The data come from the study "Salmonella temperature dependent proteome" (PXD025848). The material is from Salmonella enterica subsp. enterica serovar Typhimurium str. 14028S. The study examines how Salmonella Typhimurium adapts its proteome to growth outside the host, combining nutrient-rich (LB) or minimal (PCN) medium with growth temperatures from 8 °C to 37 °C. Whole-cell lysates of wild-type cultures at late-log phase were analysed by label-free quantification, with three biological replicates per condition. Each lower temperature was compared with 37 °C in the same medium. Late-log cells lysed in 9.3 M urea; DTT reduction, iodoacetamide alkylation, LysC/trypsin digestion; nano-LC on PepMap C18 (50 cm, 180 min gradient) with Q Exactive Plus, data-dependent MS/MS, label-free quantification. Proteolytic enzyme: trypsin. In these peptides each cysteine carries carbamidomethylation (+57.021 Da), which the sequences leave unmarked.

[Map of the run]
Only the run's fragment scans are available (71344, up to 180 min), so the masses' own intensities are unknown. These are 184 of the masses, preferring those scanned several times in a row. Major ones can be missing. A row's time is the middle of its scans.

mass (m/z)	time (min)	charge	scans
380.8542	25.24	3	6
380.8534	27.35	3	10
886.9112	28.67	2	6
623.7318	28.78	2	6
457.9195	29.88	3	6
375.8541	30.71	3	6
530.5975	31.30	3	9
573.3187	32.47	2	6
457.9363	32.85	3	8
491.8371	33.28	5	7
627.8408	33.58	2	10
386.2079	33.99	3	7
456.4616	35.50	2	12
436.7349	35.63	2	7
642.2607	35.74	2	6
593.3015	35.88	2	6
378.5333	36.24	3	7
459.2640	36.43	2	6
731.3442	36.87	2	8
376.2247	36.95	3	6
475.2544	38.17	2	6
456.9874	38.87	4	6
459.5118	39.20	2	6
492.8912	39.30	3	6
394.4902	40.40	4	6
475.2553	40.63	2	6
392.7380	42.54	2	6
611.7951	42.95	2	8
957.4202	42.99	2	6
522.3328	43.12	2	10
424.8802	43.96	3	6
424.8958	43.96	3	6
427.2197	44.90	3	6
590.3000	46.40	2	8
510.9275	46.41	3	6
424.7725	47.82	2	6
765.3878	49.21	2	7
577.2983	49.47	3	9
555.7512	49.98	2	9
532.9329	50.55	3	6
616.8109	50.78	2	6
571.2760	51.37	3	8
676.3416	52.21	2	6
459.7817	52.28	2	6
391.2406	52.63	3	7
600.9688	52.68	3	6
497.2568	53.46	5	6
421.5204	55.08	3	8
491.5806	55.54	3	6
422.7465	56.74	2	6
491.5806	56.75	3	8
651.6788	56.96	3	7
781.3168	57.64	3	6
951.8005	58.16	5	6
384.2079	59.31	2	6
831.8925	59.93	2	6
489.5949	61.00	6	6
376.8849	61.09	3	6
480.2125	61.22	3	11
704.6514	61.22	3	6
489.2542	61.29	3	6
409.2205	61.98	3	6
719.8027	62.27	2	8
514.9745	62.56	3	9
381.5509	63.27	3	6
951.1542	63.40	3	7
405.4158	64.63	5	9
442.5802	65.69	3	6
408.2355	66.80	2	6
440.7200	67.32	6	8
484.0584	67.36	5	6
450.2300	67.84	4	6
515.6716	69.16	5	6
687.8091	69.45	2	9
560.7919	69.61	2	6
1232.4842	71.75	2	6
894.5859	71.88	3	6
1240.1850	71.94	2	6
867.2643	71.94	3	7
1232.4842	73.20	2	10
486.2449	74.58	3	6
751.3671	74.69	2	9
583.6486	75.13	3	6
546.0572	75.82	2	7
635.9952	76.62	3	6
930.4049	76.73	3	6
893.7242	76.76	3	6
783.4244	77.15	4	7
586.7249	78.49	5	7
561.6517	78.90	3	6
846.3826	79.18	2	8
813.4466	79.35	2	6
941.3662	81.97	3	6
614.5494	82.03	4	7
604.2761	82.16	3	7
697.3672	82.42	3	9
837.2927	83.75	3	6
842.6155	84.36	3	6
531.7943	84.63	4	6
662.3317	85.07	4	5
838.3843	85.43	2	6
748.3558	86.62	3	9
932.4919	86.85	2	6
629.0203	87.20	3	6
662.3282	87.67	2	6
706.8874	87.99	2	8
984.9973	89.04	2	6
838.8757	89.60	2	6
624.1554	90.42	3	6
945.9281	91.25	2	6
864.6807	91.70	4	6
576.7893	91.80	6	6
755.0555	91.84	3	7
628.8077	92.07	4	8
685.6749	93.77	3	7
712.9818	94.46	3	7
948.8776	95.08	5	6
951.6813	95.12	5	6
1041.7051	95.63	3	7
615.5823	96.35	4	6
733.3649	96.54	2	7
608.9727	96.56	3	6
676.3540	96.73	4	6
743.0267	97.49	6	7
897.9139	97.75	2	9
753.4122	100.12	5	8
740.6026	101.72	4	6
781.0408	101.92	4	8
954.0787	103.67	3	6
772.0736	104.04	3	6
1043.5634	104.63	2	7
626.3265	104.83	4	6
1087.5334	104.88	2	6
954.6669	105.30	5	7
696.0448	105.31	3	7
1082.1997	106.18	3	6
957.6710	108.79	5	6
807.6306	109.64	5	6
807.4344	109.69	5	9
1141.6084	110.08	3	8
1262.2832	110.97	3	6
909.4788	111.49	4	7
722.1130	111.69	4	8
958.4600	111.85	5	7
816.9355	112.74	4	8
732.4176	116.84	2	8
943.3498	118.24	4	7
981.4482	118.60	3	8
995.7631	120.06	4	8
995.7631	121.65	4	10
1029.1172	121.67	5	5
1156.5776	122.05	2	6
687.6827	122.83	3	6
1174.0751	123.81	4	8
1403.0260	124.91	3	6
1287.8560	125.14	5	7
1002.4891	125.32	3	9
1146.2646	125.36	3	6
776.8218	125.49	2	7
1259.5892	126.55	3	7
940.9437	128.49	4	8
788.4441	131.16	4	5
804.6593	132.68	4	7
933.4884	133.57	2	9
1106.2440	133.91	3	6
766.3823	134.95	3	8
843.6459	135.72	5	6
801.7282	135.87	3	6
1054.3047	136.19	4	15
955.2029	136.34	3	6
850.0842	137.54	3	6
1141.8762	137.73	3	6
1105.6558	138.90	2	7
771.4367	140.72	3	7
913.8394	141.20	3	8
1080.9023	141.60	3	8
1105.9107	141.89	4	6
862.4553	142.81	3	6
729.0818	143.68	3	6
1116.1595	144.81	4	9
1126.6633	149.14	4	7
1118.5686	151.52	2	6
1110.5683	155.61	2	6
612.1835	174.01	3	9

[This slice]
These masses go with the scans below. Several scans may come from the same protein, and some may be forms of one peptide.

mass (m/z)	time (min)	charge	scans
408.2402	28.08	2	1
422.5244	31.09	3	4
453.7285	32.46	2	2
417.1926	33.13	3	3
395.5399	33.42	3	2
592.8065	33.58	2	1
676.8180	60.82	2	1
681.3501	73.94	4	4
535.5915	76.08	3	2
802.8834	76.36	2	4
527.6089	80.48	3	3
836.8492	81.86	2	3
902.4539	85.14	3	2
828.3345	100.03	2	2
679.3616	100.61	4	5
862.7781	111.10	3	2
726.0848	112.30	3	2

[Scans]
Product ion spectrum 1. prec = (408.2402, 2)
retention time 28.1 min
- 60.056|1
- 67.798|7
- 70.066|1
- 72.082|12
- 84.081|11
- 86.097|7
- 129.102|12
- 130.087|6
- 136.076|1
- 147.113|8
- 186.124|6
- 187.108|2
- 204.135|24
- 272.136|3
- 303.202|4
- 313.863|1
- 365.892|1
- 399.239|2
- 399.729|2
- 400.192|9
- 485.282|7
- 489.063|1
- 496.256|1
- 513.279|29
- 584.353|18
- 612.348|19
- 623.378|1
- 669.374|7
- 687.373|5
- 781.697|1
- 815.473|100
Marked peaks: y1 +K (147.11) | y2 +G (204.14) | y3 +V (303.20) | b2 +RD (272.14) | b3 +Q (400.19) | b4 +L (513.28) | b5 +V (612.35) | b6 +G (669.37) | y1-H2O (129.10) | y1-NH3 (130.09) | y2-H2O (186.12) | y2-NH3 (187.11) | b4-NH3 (496.26) | a4 (485.28) | a5 (584.35) | prec-H2O²⁺ (399.24) | prec-NH3²⁺ (399.73) | prec (815.47) | immonium V (72.08) | immonium K-NH3 (84.08) | immonium L/I (86.10)
Call: RDQLVGK
Estimated confidence: confident
Protein: UPF0337 protein YjbJ (yjbJ, Q7CPB2)

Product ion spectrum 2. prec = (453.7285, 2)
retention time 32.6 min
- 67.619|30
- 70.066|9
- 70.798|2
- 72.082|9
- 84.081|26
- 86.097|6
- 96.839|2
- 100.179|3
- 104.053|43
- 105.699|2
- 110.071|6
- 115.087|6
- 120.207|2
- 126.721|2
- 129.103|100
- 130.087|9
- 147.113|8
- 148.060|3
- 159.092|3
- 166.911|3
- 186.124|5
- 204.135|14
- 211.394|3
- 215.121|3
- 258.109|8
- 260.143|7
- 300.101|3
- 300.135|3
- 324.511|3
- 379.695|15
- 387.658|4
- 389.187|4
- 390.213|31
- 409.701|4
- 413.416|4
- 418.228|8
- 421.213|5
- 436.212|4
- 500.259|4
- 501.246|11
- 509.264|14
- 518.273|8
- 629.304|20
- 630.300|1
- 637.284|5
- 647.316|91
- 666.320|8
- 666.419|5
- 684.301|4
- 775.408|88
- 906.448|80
Marked peaks: y1 +K (147.11) | y2 +G (204.14) | y3 +W (390.21) | y4 +Q (518.27) | y5 +E (647.32) | y6 +K (775.41) | b2 +MK (260.14) | b3 +E (389.19) | y1-H2O (129.10) | y1-NH3 (130.09) | y2-H2O (186.12) | y4-H2O (500.26) | y4-NH3 (501.25) | y5-H2O (629.30) | y6-NH3²⁺ (379.70) | prec (906.45) | EQ internal (258.11) | immonium K-NH3 (84.08) | immonium M (104.05) | immonium W (159.09)
Call: MKEQWGK
Estimated confidence: confident
Protein: UPF0337 protein YjbJ (yjbJ, Q7CPB2)

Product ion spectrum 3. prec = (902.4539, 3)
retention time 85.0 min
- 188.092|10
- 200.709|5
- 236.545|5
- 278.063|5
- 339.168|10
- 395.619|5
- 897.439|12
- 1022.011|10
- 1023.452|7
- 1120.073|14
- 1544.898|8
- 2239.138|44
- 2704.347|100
Marked peaks: y17²⁺ (1022.01) | y19 +PV (2239.14) | y19²⁺ (1120.07) | b3 +[Gln->pyro-Glu]-QVQ (339.17)
Call: [Gln->pyro-Glu]-QVQQPVLDRYQQHGMAPLTQEQK
Estimated confidence: possible
Protein: Cell division protein FtsZ (ftsZ, A0A0F6AWS5), if the peptide is right

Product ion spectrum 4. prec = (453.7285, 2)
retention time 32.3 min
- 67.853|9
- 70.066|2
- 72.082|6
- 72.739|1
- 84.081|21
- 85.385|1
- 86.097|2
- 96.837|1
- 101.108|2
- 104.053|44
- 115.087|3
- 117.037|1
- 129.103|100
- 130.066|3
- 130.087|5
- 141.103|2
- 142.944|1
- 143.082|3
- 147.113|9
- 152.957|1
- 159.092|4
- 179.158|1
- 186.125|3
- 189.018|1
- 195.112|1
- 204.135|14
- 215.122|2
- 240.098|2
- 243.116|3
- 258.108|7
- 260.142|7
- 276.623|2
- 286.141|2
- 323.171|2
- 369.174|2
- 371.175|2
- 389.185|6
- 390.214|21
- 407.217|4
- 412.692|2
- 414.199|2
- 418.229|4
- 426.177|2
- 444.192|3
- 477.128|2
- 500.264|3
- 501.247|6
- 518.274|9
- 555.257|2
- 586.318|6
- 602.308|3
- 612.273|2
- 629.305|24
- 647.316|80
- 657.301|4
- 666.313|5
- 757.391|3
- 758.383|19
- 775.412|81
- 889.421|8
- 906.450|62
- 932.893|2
The same precursor as scan 2 and at about the same time. The peaks in common include scan 2's b2, b3, y1, y2, y3, y4, y5 and y6.
Marked peaks: y1 +K (147.11) | y2 +G (204.14) | y3 +W (390.21) | y4 +Q (518.27) | y5 +E (647.32) | y6 +K (775.41) | b2 +MK (260.14) | b3 +E (389.19) | y1-H2O (129.10) | y1-NH3 (130.09) | y2-H2O (186.13) | y4-H2O (500.26) | y4-NH3 (501.25) | y5-H2O (629.31) | y6-NH3 (758.38) | b2-NH3 (243.12) | b3-H2O (371.18) | prec (906.45) | EQ-H2O internal (240.10) | EQ internal (258.11) | EQW-H2O internal (426.18) | EQW internal (444.19) | immonium K-NH3 (84.08) | immonium K (101.11) | immonium M (104.05) | immonium W (159.09)
Call: MKEQWGK
Estimated confidence: confident
Protein: UPF0337 protein YjbJ (yjbJ, Q7CPB2)

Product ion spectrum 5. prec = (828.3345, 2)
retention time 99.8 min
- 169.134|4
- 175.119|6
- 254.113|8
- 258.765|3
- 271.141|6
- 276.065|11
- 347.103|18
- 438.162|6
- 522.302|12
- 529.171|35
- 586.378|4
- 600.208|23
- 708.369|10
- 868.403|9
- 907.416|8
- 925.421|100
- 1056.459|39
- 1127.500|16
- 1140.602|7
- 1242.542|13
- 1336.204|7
Marked peaks: y1 +R (175.12) | y4 +TFV (522.30) | y6 +AD (708.37) | y7 +C (868.40) | y8 +G (925.42) | y9 +M (1056.46) | y10 +A (1127.50) | b3 +[Gln->pyro-Glu]-QAA (254.11) | b5 +CD (529.17) | b6 +A (600.21) | y8-H2O (907.42) | CD internal (276.07) | ACD internal (347.10)
Call: [Gln->pyro-Glu]-QAACDAMGCADTFVR
Estimated confidence: confident
Protein: DUF883 domain-containing protein (ygaM, A0A0F6B5K8)

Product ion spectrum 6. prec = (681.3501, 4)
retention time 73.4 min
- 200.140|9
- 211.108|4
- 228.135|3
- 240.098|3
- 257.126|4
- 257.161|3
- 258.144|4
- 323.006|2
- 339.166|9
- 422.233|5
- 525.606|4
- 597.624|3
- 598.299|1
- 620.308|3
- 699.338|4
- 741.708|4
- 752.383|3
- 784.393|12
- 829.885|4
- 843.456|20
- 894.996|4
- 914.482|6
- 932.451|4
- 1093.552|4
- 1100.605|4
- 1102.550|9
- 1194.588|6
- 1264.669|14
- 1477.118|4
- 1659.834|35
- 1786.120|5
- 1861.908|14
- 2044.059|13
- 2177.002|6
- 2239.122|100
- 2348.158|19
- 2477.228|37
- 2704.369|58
Marked peaks: y7 (843.46) | y7²⁺ (422.23) | y8 +A (914.48) | y10 +GM (1102.55) | y11²⁺ +H (620.31) | y19 (2239.12) | b2 +QV (228.14) | y2-H2O (257.16) | y2-NH3 (258.14) | y21-H2O (2477.23) | b2-NH3 (211.11) | b3-NH3 (339.17) | b14-H2O (1659.83) | b16-H2O (1861.91) | a2 (200.14) | QQ internal (257.13)
Call: QVQQPVLDRYQQHGMAPLTQEQK
Estimated confidence: probable
Protein: Cell division protein FtsZ (ftsZ, A0A0F6AWS5)

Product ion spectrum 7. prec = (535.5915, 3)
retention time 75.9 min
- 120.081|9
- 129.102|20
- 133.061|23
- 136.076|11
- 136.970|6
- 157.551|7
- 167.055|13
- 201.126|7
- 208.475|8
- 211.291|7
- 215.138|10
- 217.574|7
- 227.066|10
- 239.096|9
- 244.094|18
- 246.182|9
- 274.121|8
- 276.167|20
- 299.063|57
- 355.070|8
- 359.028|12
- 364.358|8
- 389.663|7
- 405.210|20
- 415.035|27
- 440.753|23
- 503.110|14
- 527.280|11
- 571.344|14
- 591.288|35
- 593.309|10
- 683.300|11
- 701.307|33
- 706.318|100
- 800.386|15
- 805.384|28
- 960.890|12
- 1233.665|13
Marked peaks: y2 +TR (276.17) | y3 +E (405.21) | y4 +W (591.29) | y5 +D (706.32) | y6 +V (805.38) | b2 +DQ (244.09) | b6 (701.31) | b7 +V (800.39) | b2-NH3 (227.07) | b6-H2O (683.30)
Call: DQAEKEVVDWETR
Estimated confidence: confident
Protein: UPF0337 protein YjbJ (yjbJ, Q7CPB2)

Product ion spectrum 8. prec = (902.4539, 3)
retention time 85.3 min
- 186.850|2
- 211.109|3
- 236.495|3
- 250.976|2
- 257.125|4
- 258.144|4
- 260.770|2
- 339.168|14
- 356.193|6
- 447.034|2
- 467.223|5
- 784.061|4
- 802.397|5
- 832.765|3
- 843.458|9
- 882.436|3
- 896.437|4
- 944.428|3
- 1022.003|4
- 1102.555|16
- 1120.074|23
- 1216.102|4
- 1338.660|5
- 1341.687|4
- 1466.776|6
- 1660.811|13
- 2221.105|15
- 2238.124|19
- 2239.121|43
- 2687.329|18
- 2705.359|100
Against scan 6, this peptide measures about 17.03 Da lighter. Recurring here: that scan's y7, y10 and y19. Moved by the same mass: that scan's b2 to 211.11.
Marked peaks: y7 (843.46) | y10 +GMA (1102.56) | y17²⁺ (1022.00) | y19 +PV (2239.12) | y19²⁺ (1120.07) | b2 +[Gln->pyro-Glu]-QV (211.11) | b3 +Q (339.17) | b4 +Q (467.22) | b11 (1338.66) | b13²⁺ +QH (802.40) | b14 +G (1660.81) | b15²⁺ +M (896.44) | b21²⁺ (1216.10) | y2-NH3 (258.14) | y19-H2O (2221.11) | prec (2705.36) | QQ internal (257.13) | VQQ internal (356.19)
Call: [Gln->pyro-Glu]-QVQQPVLDRYQQHGMAPLTQEQK
Estimated confidence: probable
Protein: Cell division protein FtsZ (ftsZ, A0A0F6AWS5)

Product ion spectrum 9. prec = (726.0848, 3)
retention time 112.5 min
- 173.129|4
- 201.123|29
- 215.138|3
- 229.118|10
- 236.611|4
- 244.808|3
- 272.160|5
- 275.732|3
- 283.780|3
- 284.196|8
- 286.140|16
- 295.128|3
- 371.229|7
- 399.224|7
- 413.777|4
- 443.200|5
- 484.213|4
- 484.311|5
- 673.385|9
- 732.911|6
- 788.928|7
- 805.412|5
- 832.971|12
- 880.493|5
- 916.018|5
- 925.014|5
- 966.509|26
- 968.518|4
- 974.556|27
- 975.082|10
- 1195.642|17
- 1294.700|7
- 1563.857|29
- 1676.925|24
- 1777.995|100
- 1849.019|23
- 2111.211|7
Marked peaks: y8 (966.51) | y10 +TK (1195.64) | y11 +V (1294.70) | y13²⁺ +AV (732.91) | y15²⁺ +TV (832.97) | y16 +L (1778.00) | y18²⁺ +GI (974.56) | b2 +DL (229.12) | b3 +G (286.14) | b4 +I (399.22) | y16-H2O²⁺ (880.49) | a2 (201.12) | a4 (371.23) | LT internal (215.14) | TVA internal (272.16) | LGI internal (284.20)
Call: DLGILTVAVVTKPFNFEGKK
Estimated confidence: probable
Protein: Cell division protein FtsZ (ftsZ, A0A0F6AWS5)

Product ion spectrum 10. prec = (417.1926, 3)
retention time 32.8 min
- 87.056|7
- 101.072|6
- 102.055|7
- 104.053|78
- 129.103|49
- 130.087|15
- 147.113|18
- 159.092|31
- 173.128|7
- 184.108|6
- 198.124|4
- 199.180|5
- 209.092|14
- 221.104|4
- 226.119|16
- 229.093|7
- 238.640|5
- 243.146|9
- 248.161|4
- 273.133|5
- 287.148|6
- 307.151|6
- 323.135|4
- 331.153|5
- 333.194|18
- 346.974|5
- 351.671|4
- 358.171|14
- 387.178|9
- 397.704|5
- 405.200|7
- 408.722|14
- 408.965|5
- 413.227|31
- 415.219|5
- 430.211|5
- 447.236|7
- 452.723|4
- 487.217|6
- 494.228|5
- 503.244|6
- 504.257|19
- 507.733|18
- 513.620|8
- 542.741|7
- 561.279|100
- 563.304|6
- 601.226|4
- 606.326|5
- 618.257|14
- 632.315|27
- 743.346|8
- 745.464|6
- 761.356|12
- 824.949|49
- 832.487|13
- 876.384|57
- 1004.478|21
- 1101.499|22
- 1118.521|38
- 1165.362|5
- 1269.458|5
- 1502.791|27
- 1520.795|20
Marked peaks: y1 +K (147.11) | y2 +W (333.19) | y3 +N (447.24) | y4 +G (504.26) | y5 +G (561.28) | y6 +A (632.32) | y7 +E (761.36) | y8 +D (876.38) | y9 +K (1004.48) | y10 +N (1118.52) | b5 (618.26) | y1-H2O (129.10) | y1-NH3 (130.09) | y3-NH3 (430.21) | y7-H2O (743.35) | y9-NH3²⁺ (494.23) | y10-NH3 (1101.50) | b5-NH3 (601.23) | GGN internal (229.09) | NK internal (243.15) | NKD internal (358.17) | NKDE internal (487.22) | immonium N (87.06) | immonium E (102.06) | immonium M (104.05) | immonium W (159.09)
Call: MNKDEAGGNWK
Estimated confidence: confident
Protein: UPF0337 protein YjbJ (yjbJ, Q7CPB2)

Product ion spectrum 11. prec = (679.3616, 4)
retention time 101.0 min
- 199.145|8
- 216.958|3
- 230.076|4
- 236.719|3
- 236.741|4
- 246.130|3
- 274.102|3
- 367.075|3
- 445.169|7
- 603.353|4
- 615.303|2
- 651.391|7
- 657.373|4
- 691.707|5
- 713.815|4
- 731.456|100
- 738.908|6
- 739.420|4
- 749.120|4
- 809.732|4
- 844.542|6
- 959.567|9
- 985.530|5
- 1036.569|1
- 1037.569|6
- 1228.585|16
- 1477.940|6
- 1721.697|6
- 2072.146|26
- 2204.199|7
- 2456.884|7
Marked peaks: y6 (731.46) | y7 +I (844.54) | y8 +D (959.57) | y18 (2072.15) | y18²⁺ (1036.57) | b2 +VV (199.15) | ND internal (230.08) | NDNT internal (445.17)
Call: VVNDNTPQAAKEPDYLDIPAFLRK
Estimated confidence: possible
Protein: Cell division protein FtsZ (ftsZ, A0A0F6AWS5), if the peptide is right

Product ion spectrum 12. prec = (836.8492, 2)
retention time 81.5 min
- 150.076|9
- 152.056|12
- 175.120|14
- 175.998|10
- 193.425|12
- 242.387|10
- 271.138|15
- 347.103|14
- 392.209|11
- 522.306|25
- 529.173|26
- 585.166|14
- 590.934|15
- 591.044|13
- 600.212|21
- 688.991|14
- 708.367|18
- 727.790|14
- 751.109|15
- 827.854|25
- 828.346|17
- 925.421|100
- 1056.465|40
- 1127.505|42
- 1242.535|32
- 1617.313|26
Against scan 5, this peptide measures about 17.03 Da heavier. Recurring here: that scan's y1, y4, y6, y8, y9 and y10. Moved by the same mass: scan 5's b3 to 271.14.
Marked peaks: y1 +R (175.12) | y4 +TFV (522.31) | y6 +AD (708.37) | y8 +GC (925.42) | y9 +M (1056.47) | y10 +A (1127.51) | y11 +D (1242.54) | b3 +QAA (271.14) | b5-NH3 (529.17) | b6-NH3 (600.21) | prec-H2O²⁺ (827.85) | prec-NH3²⁺ (828.35) | ACD internal (347.10)
Call: QAACDAMGCADTFVR
Estimated confidence: confident
Protein: DUF883 domain-containing protein (ygaM, A0A0F6B5K8)

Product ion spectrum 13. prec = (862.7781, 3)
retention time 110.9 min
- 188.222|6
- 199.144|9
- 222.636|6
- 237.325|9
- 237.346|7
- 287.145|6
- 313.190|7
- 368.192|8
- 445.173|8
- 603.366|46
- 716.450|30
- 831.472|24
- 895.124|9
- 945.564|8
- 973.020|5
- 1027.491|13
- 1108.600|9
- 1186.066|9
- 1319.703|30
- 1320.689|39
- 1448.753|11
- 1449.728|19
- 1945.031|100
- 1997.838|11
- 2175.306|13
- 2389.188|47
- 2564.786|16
Marked peaks: y5 (603.37) | y6 +I (716.45) | y7 +D (831.47) | y11 (1319.70) | y12 +E (1448.75) | b2 +VV (199.14) | b3 +N (313.19) | y21-NH3²⁺ (1186.07) | NDNT internal (445.17)
Call: VVNDNTPQAAKEPDYLDIPAFLR
Estimated confidence: probable
Protein: Cell division protein FtsZ (ftsZ, A0A0F6AWS5)

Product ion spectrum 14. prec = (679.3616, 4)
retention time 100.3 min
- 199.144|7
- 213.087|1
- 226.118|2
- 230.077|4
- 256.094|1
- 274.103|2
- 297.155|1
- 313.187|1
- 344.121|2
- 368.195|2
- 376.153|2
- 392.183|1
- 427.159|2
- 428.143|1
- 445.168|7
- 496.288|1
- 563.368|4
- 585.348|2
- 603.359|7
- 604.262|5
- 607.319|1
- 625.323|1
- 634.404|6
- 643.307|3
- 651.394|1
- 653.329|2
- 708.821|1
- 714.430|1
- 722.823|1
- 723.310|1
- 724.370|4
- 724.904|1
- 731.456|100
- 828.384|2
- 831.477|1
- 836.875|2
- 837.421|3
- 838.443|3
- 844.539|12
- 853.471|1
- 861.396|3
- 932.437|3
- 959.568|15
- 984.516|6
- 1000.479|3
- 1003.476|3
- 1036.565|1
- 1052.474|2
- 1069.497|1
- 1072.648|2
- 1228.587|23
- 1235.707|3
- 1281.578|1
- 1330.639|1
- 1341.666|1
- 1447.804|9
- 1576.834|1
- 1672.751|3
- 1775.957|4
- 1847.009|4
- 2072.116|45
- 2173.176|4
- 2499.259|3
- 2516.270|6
Relative to scan 13, this peptide measures about 128.10 Da heavier. Recurring here: that scan's b2 and b3. Moved by the same mass: that scan's y5 to 731.46 (y6 here), y6 to 844.54 (y7 here), y7 to 959.57 (y8 here), y11 to 1447.80 (y12 here), y12 to 1576.83 (y13 here).
Marked peaks: y4 (563.37) | y5 +A (634.40) | y6 +P (731.46) | y7 +I (844.54) | y8 +D (959.57) | y9 +L (1072.65) | y10 +Y (1235.71) | y12 +PD (1447.80) | y13 +E (1576.83) | y15 +AK (1775.96) | y16 +A (1847.01) | y18 +PQ (2072.12) | y18²⁺ (1036.57) | y19 +T (2173.18) | y22 +NDN (2516.27) | b2 +VV (199.14) | b3 +N (313.19) | b6 +DNT (643.31) | y6-NH3 (714.43) | y22-NH3 (2499.26) | PD internal (213.09) | PQ internal (226.12) | ND internal (230.08) | PQA internal (297.16) | NDN internal (344.12) | PQAA internal (368.20) | PDY internal (376.15) | DYL internal (392.18) | NDNT internal (445.17) | PQAAK internal (496.29) | PAFLR internal (585.35) | PDYLD internal (604.26)
Call: VVNDNTPQAAKEPDYLDIPAFLRK
Estimated confidence: confident
Protein: Cell division protein FtsZ (ftsZ, A0A0F6AWS5)

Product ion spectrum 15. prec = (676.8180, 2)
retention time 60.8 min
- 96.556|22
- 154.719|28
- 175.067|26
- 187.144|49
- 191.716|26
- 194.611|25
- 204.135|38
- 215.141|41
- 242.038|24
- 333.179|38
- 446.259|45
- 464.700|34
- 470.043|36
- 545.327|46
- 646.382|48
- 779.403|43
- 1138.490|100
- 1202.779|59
Marked peaks: y2 +GK (204.14) | y3 +E (333.18) | y4 +I (446.26) | y5 +V (545.33) | y6 +T (646.38) | y10 (1138.49) | b2 +LT (215.14) | a2 (187.14)
Call: LTDDDM[Oxidation]TVIEGK
Estimated confidence: confident
Protein: UPF0337 protein YjbJ (yjbJ, Q7CPB2)

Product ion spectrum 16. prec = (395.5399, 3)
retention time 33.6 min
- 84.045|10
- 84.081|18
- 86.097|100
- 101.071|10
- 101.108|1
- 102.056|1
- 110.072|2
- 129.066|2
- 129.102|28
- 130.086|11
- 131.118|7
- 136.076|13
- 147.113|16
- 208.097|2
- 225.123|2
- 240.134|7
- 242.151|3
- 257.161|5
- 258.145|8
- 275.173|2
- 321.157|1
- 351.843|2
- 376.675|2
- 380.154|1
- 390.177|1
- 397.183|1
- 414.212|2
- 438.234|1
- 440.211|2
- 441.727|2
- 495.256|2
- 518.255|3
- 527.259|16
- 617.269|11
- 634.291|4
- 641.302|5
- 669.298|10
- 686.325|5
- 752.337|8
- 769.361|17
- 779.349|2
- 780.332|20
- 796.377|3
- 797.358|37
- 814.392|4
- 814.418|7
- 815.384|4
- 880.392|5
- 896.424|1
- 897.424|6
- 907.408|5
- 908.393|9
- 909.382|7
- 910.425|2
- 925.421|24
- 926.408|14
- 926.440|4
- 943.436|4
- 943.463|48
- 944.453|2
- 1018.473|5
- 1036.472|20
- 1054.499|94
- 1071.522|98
Marked peaks: y1 +K (147.11) | y2 +Q (275.17) | y3 +Y (438.23) | y4 +G (495.26) | y6 +RY (814.42) | y7 +E (943.46) | y8 +Q (1071.52) | b2 +IQ (242.15) | y1-H2O (129.10) | y1-NH3 (130.09) | y2-H2O (257.16) | y2-NH3 (258.15) | y5-NH3 (641.30) | y7-NH3 (926.44) | y8-NH3 (1054.50) | y8-H2O²⁺ (527.26) | b2-NH3 (225.12) | QER internal (414.21) | immonium E-H2O (84.05) | immonium K-NH3 (84.08) | immonium L/I (86.10) | immonium Q (101.07) | immonium K (101.11) | immonium E (102.06) | immonium Y (136.08)
Call: IQERYGYQK
Estimated confidence: confident
Protein: UPF0337 protein YjbJ (yjbJ, Q7CPB2)

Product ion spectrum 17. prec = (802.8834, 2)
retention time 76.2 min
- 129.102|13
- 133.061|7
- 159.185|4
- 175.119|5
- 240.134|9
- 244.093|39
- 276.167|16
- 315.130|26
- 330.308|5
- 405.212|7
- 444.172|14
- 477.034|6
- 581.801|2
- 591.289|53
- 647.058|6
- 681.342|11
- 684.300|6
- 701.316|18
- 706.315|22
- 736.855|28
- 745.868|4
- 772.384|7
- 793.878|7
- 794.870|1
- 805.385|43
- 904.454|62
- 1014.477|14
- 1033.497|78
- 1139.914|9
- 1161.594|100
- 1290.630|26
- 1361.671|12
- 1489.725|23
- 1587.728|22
Same neutral mass as scan 7, in a different charge state and at about the same time. Shared peaks include scan 7's b2, b6, y2, y3, y4, y5 and y6.
Marked peaks: y1 +R (175.12) | y2 +T (276.17) | y3 +E (405.21) | y4 +W (591.29) | y5 +D (706.32) | y6 +V (805.39) | y7 +V (904.45) | y8 +E (1033.50) | y9 +K (1161.59) | y10 +E (1290.63) | y11 +A (1361.67) | y11²⁺ (681.34) | y12 +Q (1489.73) | b2 +DQ (244.09) | b3 +A (315.13) | b4 +E (444.17) | b6 +KE (701.32) | b9 +VVD (1014.48) | y12-NH3²⁺ (736.86) | prec-H2O²⁺ (793.88)
Call: DQAEKEVVDWETR
Estimated confidence: confident
Protein: UPF0337 protein YjbJ (yjbJ, Q7CPB2)

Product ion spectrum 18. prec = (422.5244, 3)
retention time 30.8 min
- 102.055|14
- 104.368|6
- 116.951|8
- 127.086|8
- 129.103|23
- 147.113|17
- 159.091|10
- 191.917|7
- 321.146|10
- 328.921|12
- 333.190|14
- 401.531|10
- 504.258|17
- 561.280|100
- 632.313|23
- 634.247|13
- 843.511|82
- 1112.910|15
Against scan 10, this peptide measures about 16.00 Da heavier. Shared peaks include that scan's y1, y2, y4, y5 and y6. Moved by the same mass: scan 10's b5 to 634.25.
Marked peaks: y1 +K (147.11) | y2 +W (333.19) | y4 +GN (504.26) | y5 +G (561.28) | y6 +A (632.31) | b5 (634.25) | y1-H2O (129.10) | immonium E (102.06) | immonium W (159.09)
Call: M[Oxidation]NKDEAGGNWK
Estimated confidence: confident
Protein: UPF0337 protein YjbJ (yjbJ, Q7CPB2)

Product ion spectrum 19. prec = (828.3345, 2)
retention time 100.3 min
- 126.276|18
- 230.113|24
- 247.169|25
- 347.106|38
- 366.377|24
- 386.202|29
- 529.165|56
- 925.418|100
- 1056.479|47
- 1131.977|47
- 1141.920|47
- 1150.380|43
The same precursor as scan 5 and at about the same time. The peaks in common include scan 5's b5, y8 and y9.
Marked peaks: y8 (925.42) | y9 +M (1056.48) | b5 (529.17)
Call: [Gln->pyro-Glu]-QAACDAMGCADTFVR
Estimated confidence: possible
Protein: DUF883 domain-containing protein (ygaM, A0A0F6B5K8), if the peptide is right

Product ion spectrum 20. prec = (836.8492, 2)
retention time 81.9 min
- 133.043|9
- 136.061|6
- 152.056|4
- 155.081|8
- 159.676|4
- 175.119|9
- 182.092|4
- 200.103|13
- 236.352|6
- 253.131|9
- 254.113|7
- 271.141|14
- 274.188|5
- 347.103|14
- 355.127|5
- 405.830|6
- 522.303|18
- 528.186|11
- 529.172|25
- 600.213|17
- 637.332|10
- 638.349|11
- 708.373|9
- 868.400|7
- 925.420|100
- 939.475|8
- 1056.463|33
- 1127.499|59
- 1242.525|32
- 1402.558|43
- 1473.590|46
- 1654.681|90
The same precursor as scan 12 and at about the same time. Shared peaks include that scan's b3, y1, y4, y6, y8, y9, y10 and y11.
Marked peaks: y1 +R (175.12) | y2 +V (274.19) | y4 +TF (522.30) | y5 +D (637.33) | y6 +A (708.37) | y7 +C (868.40) | y8 +G (925.42) | y9 +M (1056.46) | y10 +A (1127.50) | y11 +D (1242.53) | y12 +C (1402.56) | y13 +A (1473.59) | b2 +QA (200.10) | b3 +A (271.14) | b2-H2O (182.09) | b3-H2O (253.13) | b3-NH3 (254.11) | b5-H2O (528.19) | b5-NH3 (529.17) | b6-NH3 (600.21) | ACD internal (347.10) | immonium C(cam) (133.04)
Call: QAACDAMGCADTFVR
Estimated confidence: confident
Protein: DUF883 domain-containing protein (ygaM, A0A0F6B5K8)

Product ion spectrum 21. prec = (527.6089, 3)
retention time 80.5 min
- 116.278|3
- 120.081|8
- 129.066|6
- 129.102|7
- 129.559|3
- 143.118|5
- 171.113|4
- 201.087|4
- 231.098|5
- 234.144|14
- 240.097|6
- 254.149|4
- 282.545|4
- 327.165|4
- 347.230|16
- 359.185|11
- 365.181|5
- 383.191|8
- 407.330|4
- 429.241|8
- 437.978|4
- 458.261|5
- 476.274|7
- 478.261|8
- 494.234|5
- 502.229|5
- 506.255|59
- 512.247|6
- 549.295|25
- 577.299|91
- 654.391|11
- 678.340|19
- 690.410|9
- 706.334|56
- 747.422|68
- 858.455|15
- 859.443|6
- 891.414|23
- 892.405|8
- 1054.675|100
Marked peaks: y2 +SK (234.14) | y3 +L (347.23) | y4 +E (476.27) | y6 +IT (690.41) | y7 +G (747.42) | b3 +RMA (359.19) | b4 +F (506.26) | b5 +A (577.30) | b6 +E (706.33) | b8 +QG (891.41) | y1-H2O (129.10) | y4-H2O (458.26) | y8-NH3 (858.46) | y8-H2O²⁺ (429.24) | b9-NH3²⁺ (494.23) | a4 (478.26) | a5 (549.30) | a6 (678.34) | GI-CO internal (143.12) | GI internal (171.11) | AE internal (201.09) | TE internal (231.10) | immonium F (120.08)
Call: RMAFAEQGITELSK
Estimated confidence: confident
Protein: Cell division protein FtsZ (ftsZ, A0A0F6AWS5)

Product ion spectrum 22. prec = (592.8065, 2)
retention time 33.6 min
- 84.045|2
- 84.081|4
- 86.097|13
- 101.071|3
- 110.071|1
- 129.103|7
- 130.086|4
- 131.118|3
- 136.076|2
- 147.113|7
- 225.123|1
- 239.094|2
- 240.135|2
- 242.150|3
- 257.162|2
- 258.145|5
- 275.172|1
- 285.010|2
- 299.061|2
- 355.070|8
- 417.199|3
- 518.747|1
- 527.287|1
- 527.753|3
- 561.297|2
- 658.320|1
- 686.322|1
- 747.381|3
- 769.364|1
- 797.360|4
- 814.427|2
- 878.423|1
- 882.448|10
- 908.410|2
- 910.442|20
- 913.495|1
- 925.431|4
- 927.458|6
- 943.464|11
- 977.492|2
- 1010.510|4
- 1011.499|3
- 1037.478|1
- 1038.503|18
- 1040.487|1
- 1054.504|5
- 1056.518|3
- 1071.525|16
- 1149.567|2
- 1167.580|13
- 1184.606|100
Same neutral mass as scan 16, at another charge and at about the same time. Recurring here: scan 16's b2, y1, y2, y6, y7 and y8.
Marked peaks: y1 +K (147.11) | y2 +Q (275.17) | y5 +YGY (658.32) | y6 +R (814.43) | y7 +E (943.46) | y8 +Q (1071.53) | b2 +IQ (242.15) | b6 (747.38) | b7 +Y (910.44) | b8 +Q (1038.50) | y1-H2O (129.10) | y1-NH3 (130.09) | y2-H2O (257.16) | y2-NH3 (258.15) | y8-NH3 (1054.50) | y8-NH3²⁺ (527.75) | b2-NH3 (225.12) | a7 (882.45) | a8 (1010.51) | prec (1184.61) | immonium E-H2O (84.05) | immonium K-NH3 (84.08) | immonium L/I (86.10) | immonium Q (101.07) | immonium Y (136.08)
Call: IQERYGYQK
Estimated confidence: confident
Protein: UPF0337 protein YjbJ (yjbJ, Q7CPB2)

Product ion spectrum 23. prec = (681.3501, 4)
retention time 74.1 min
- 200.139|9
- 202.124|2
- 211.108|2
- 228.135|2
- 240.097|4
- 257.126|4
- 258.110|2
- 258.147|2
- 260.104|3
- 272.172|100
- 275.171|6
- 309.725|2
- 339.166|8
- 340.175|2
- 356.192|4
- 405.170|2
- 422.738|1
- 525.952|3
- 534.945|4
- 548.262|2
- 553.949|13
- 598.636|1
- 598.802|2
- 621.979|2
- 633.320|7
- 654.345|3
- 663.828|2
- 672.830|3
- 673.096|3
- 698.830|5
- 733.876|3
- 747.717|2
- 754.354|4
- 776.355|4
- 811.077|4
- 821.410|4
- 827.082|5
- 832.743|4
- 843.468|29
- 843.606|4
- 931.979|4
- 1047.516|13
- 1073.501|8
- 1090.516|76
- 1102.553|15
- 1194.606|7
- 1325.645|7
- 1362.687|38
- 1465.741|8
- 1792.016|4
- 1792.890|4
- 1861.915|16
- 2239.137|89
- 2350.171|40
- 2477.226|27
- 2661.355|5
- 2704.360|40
Same precursor as scan 6. Shared peaks include scan 6's b2, y7, y10 and y19.
Marked peaks: y2 +QK (275.17) | y5 +TQE (633.32) | y7 +PL (843.47) | y10 +GMA (1102.55) | y19 (2239.14) | b2 +QV (228.14) | b3 +Q (356.19) | y2-NH3 (258.15) | y20-NH3 (2350.17) | y21-H2O (2477.23) | b2-NH3 (211.11) | b3-NH3 (339.17) | b12-H2O (1465.74) | b12-NH3²⁺ (733.88) | b16-H2O (1861.92) | a2 (200.14) | QE-H2O internal (240.10) | QQ internal (257.13) | QE internal (258.11) | GMA internal (260.10)
Call: QVQQPVLDRYQQHGMAPLTQEQK
Estimated confidence: probable
Protein: Cell division protein FtsZ (ftsZ, A0A0F6AWS5)

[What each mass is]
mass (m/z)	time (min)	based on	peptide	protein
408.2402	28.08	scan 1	RDQLVGK	yjbJ
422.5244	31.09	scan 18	M[Oxidation]NKDEAGGNWK	yjbJ
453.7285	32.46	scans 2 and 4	MKEQWGK	yjbJ
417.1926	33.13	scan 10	MNKDEAGGNWK	yjbJ
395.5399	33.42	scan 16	IQERYGYQK	yjbJ
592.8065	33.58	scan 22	IQERYGYQK	yjbJ
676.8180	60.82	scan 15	LTDDDM[Oxidation]TVIEGK	yjbJ
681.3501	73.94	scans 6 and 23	QVQQPVLDRYQQHGMAPLTQEQK	ftsZ
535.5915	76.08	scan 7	DQAEKEVVDWETR	yjbJ
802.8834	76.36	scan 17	DQAEKEVVDWETR	yjbJ
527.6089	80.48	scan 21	RMAFAEQGITELSK	ftsZ
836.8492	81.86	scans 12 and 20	QAACDAMGCADTFVR	ygaM
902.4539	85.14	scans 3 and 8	[Gln->pyro-Glu]-QVQQPVLDRYQQHGMAPLTQEQK	ftsZ
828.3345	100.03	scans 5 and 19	[Gln->pyro-Glu]-QAACDAMGCADTFVR	ygaM
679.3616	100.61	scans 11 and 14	VVNDNTPQAAKEPDYLDIPAFLRK	ftsZ
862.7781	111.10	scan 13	VVNDNTPQAAKEPDYLDIPAFLR	ftsZ
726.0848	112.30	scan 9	DLGILTVAVVTKPFNFEGKK	ftsZ

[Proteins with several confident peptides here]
- Scans 1, 2, 4, 7, 10, 15, 16, 17, 18 and 22: 6 peptides of UPF0337 protein YjbJ (yjbJ, Q7CPB2). These scans cover residues 2-12 and 18-65 of its 70 residues.
- Scans 6, 8, 9, 13, 14, 21 and 23: 5 peptides of Cell division protein FtsZ (ftsZ, A0A0F6AWS5). These scans cover residues 122-155, 330-352 and 357-380 of its 383 residues. Scans 3 and 11 may belong here too.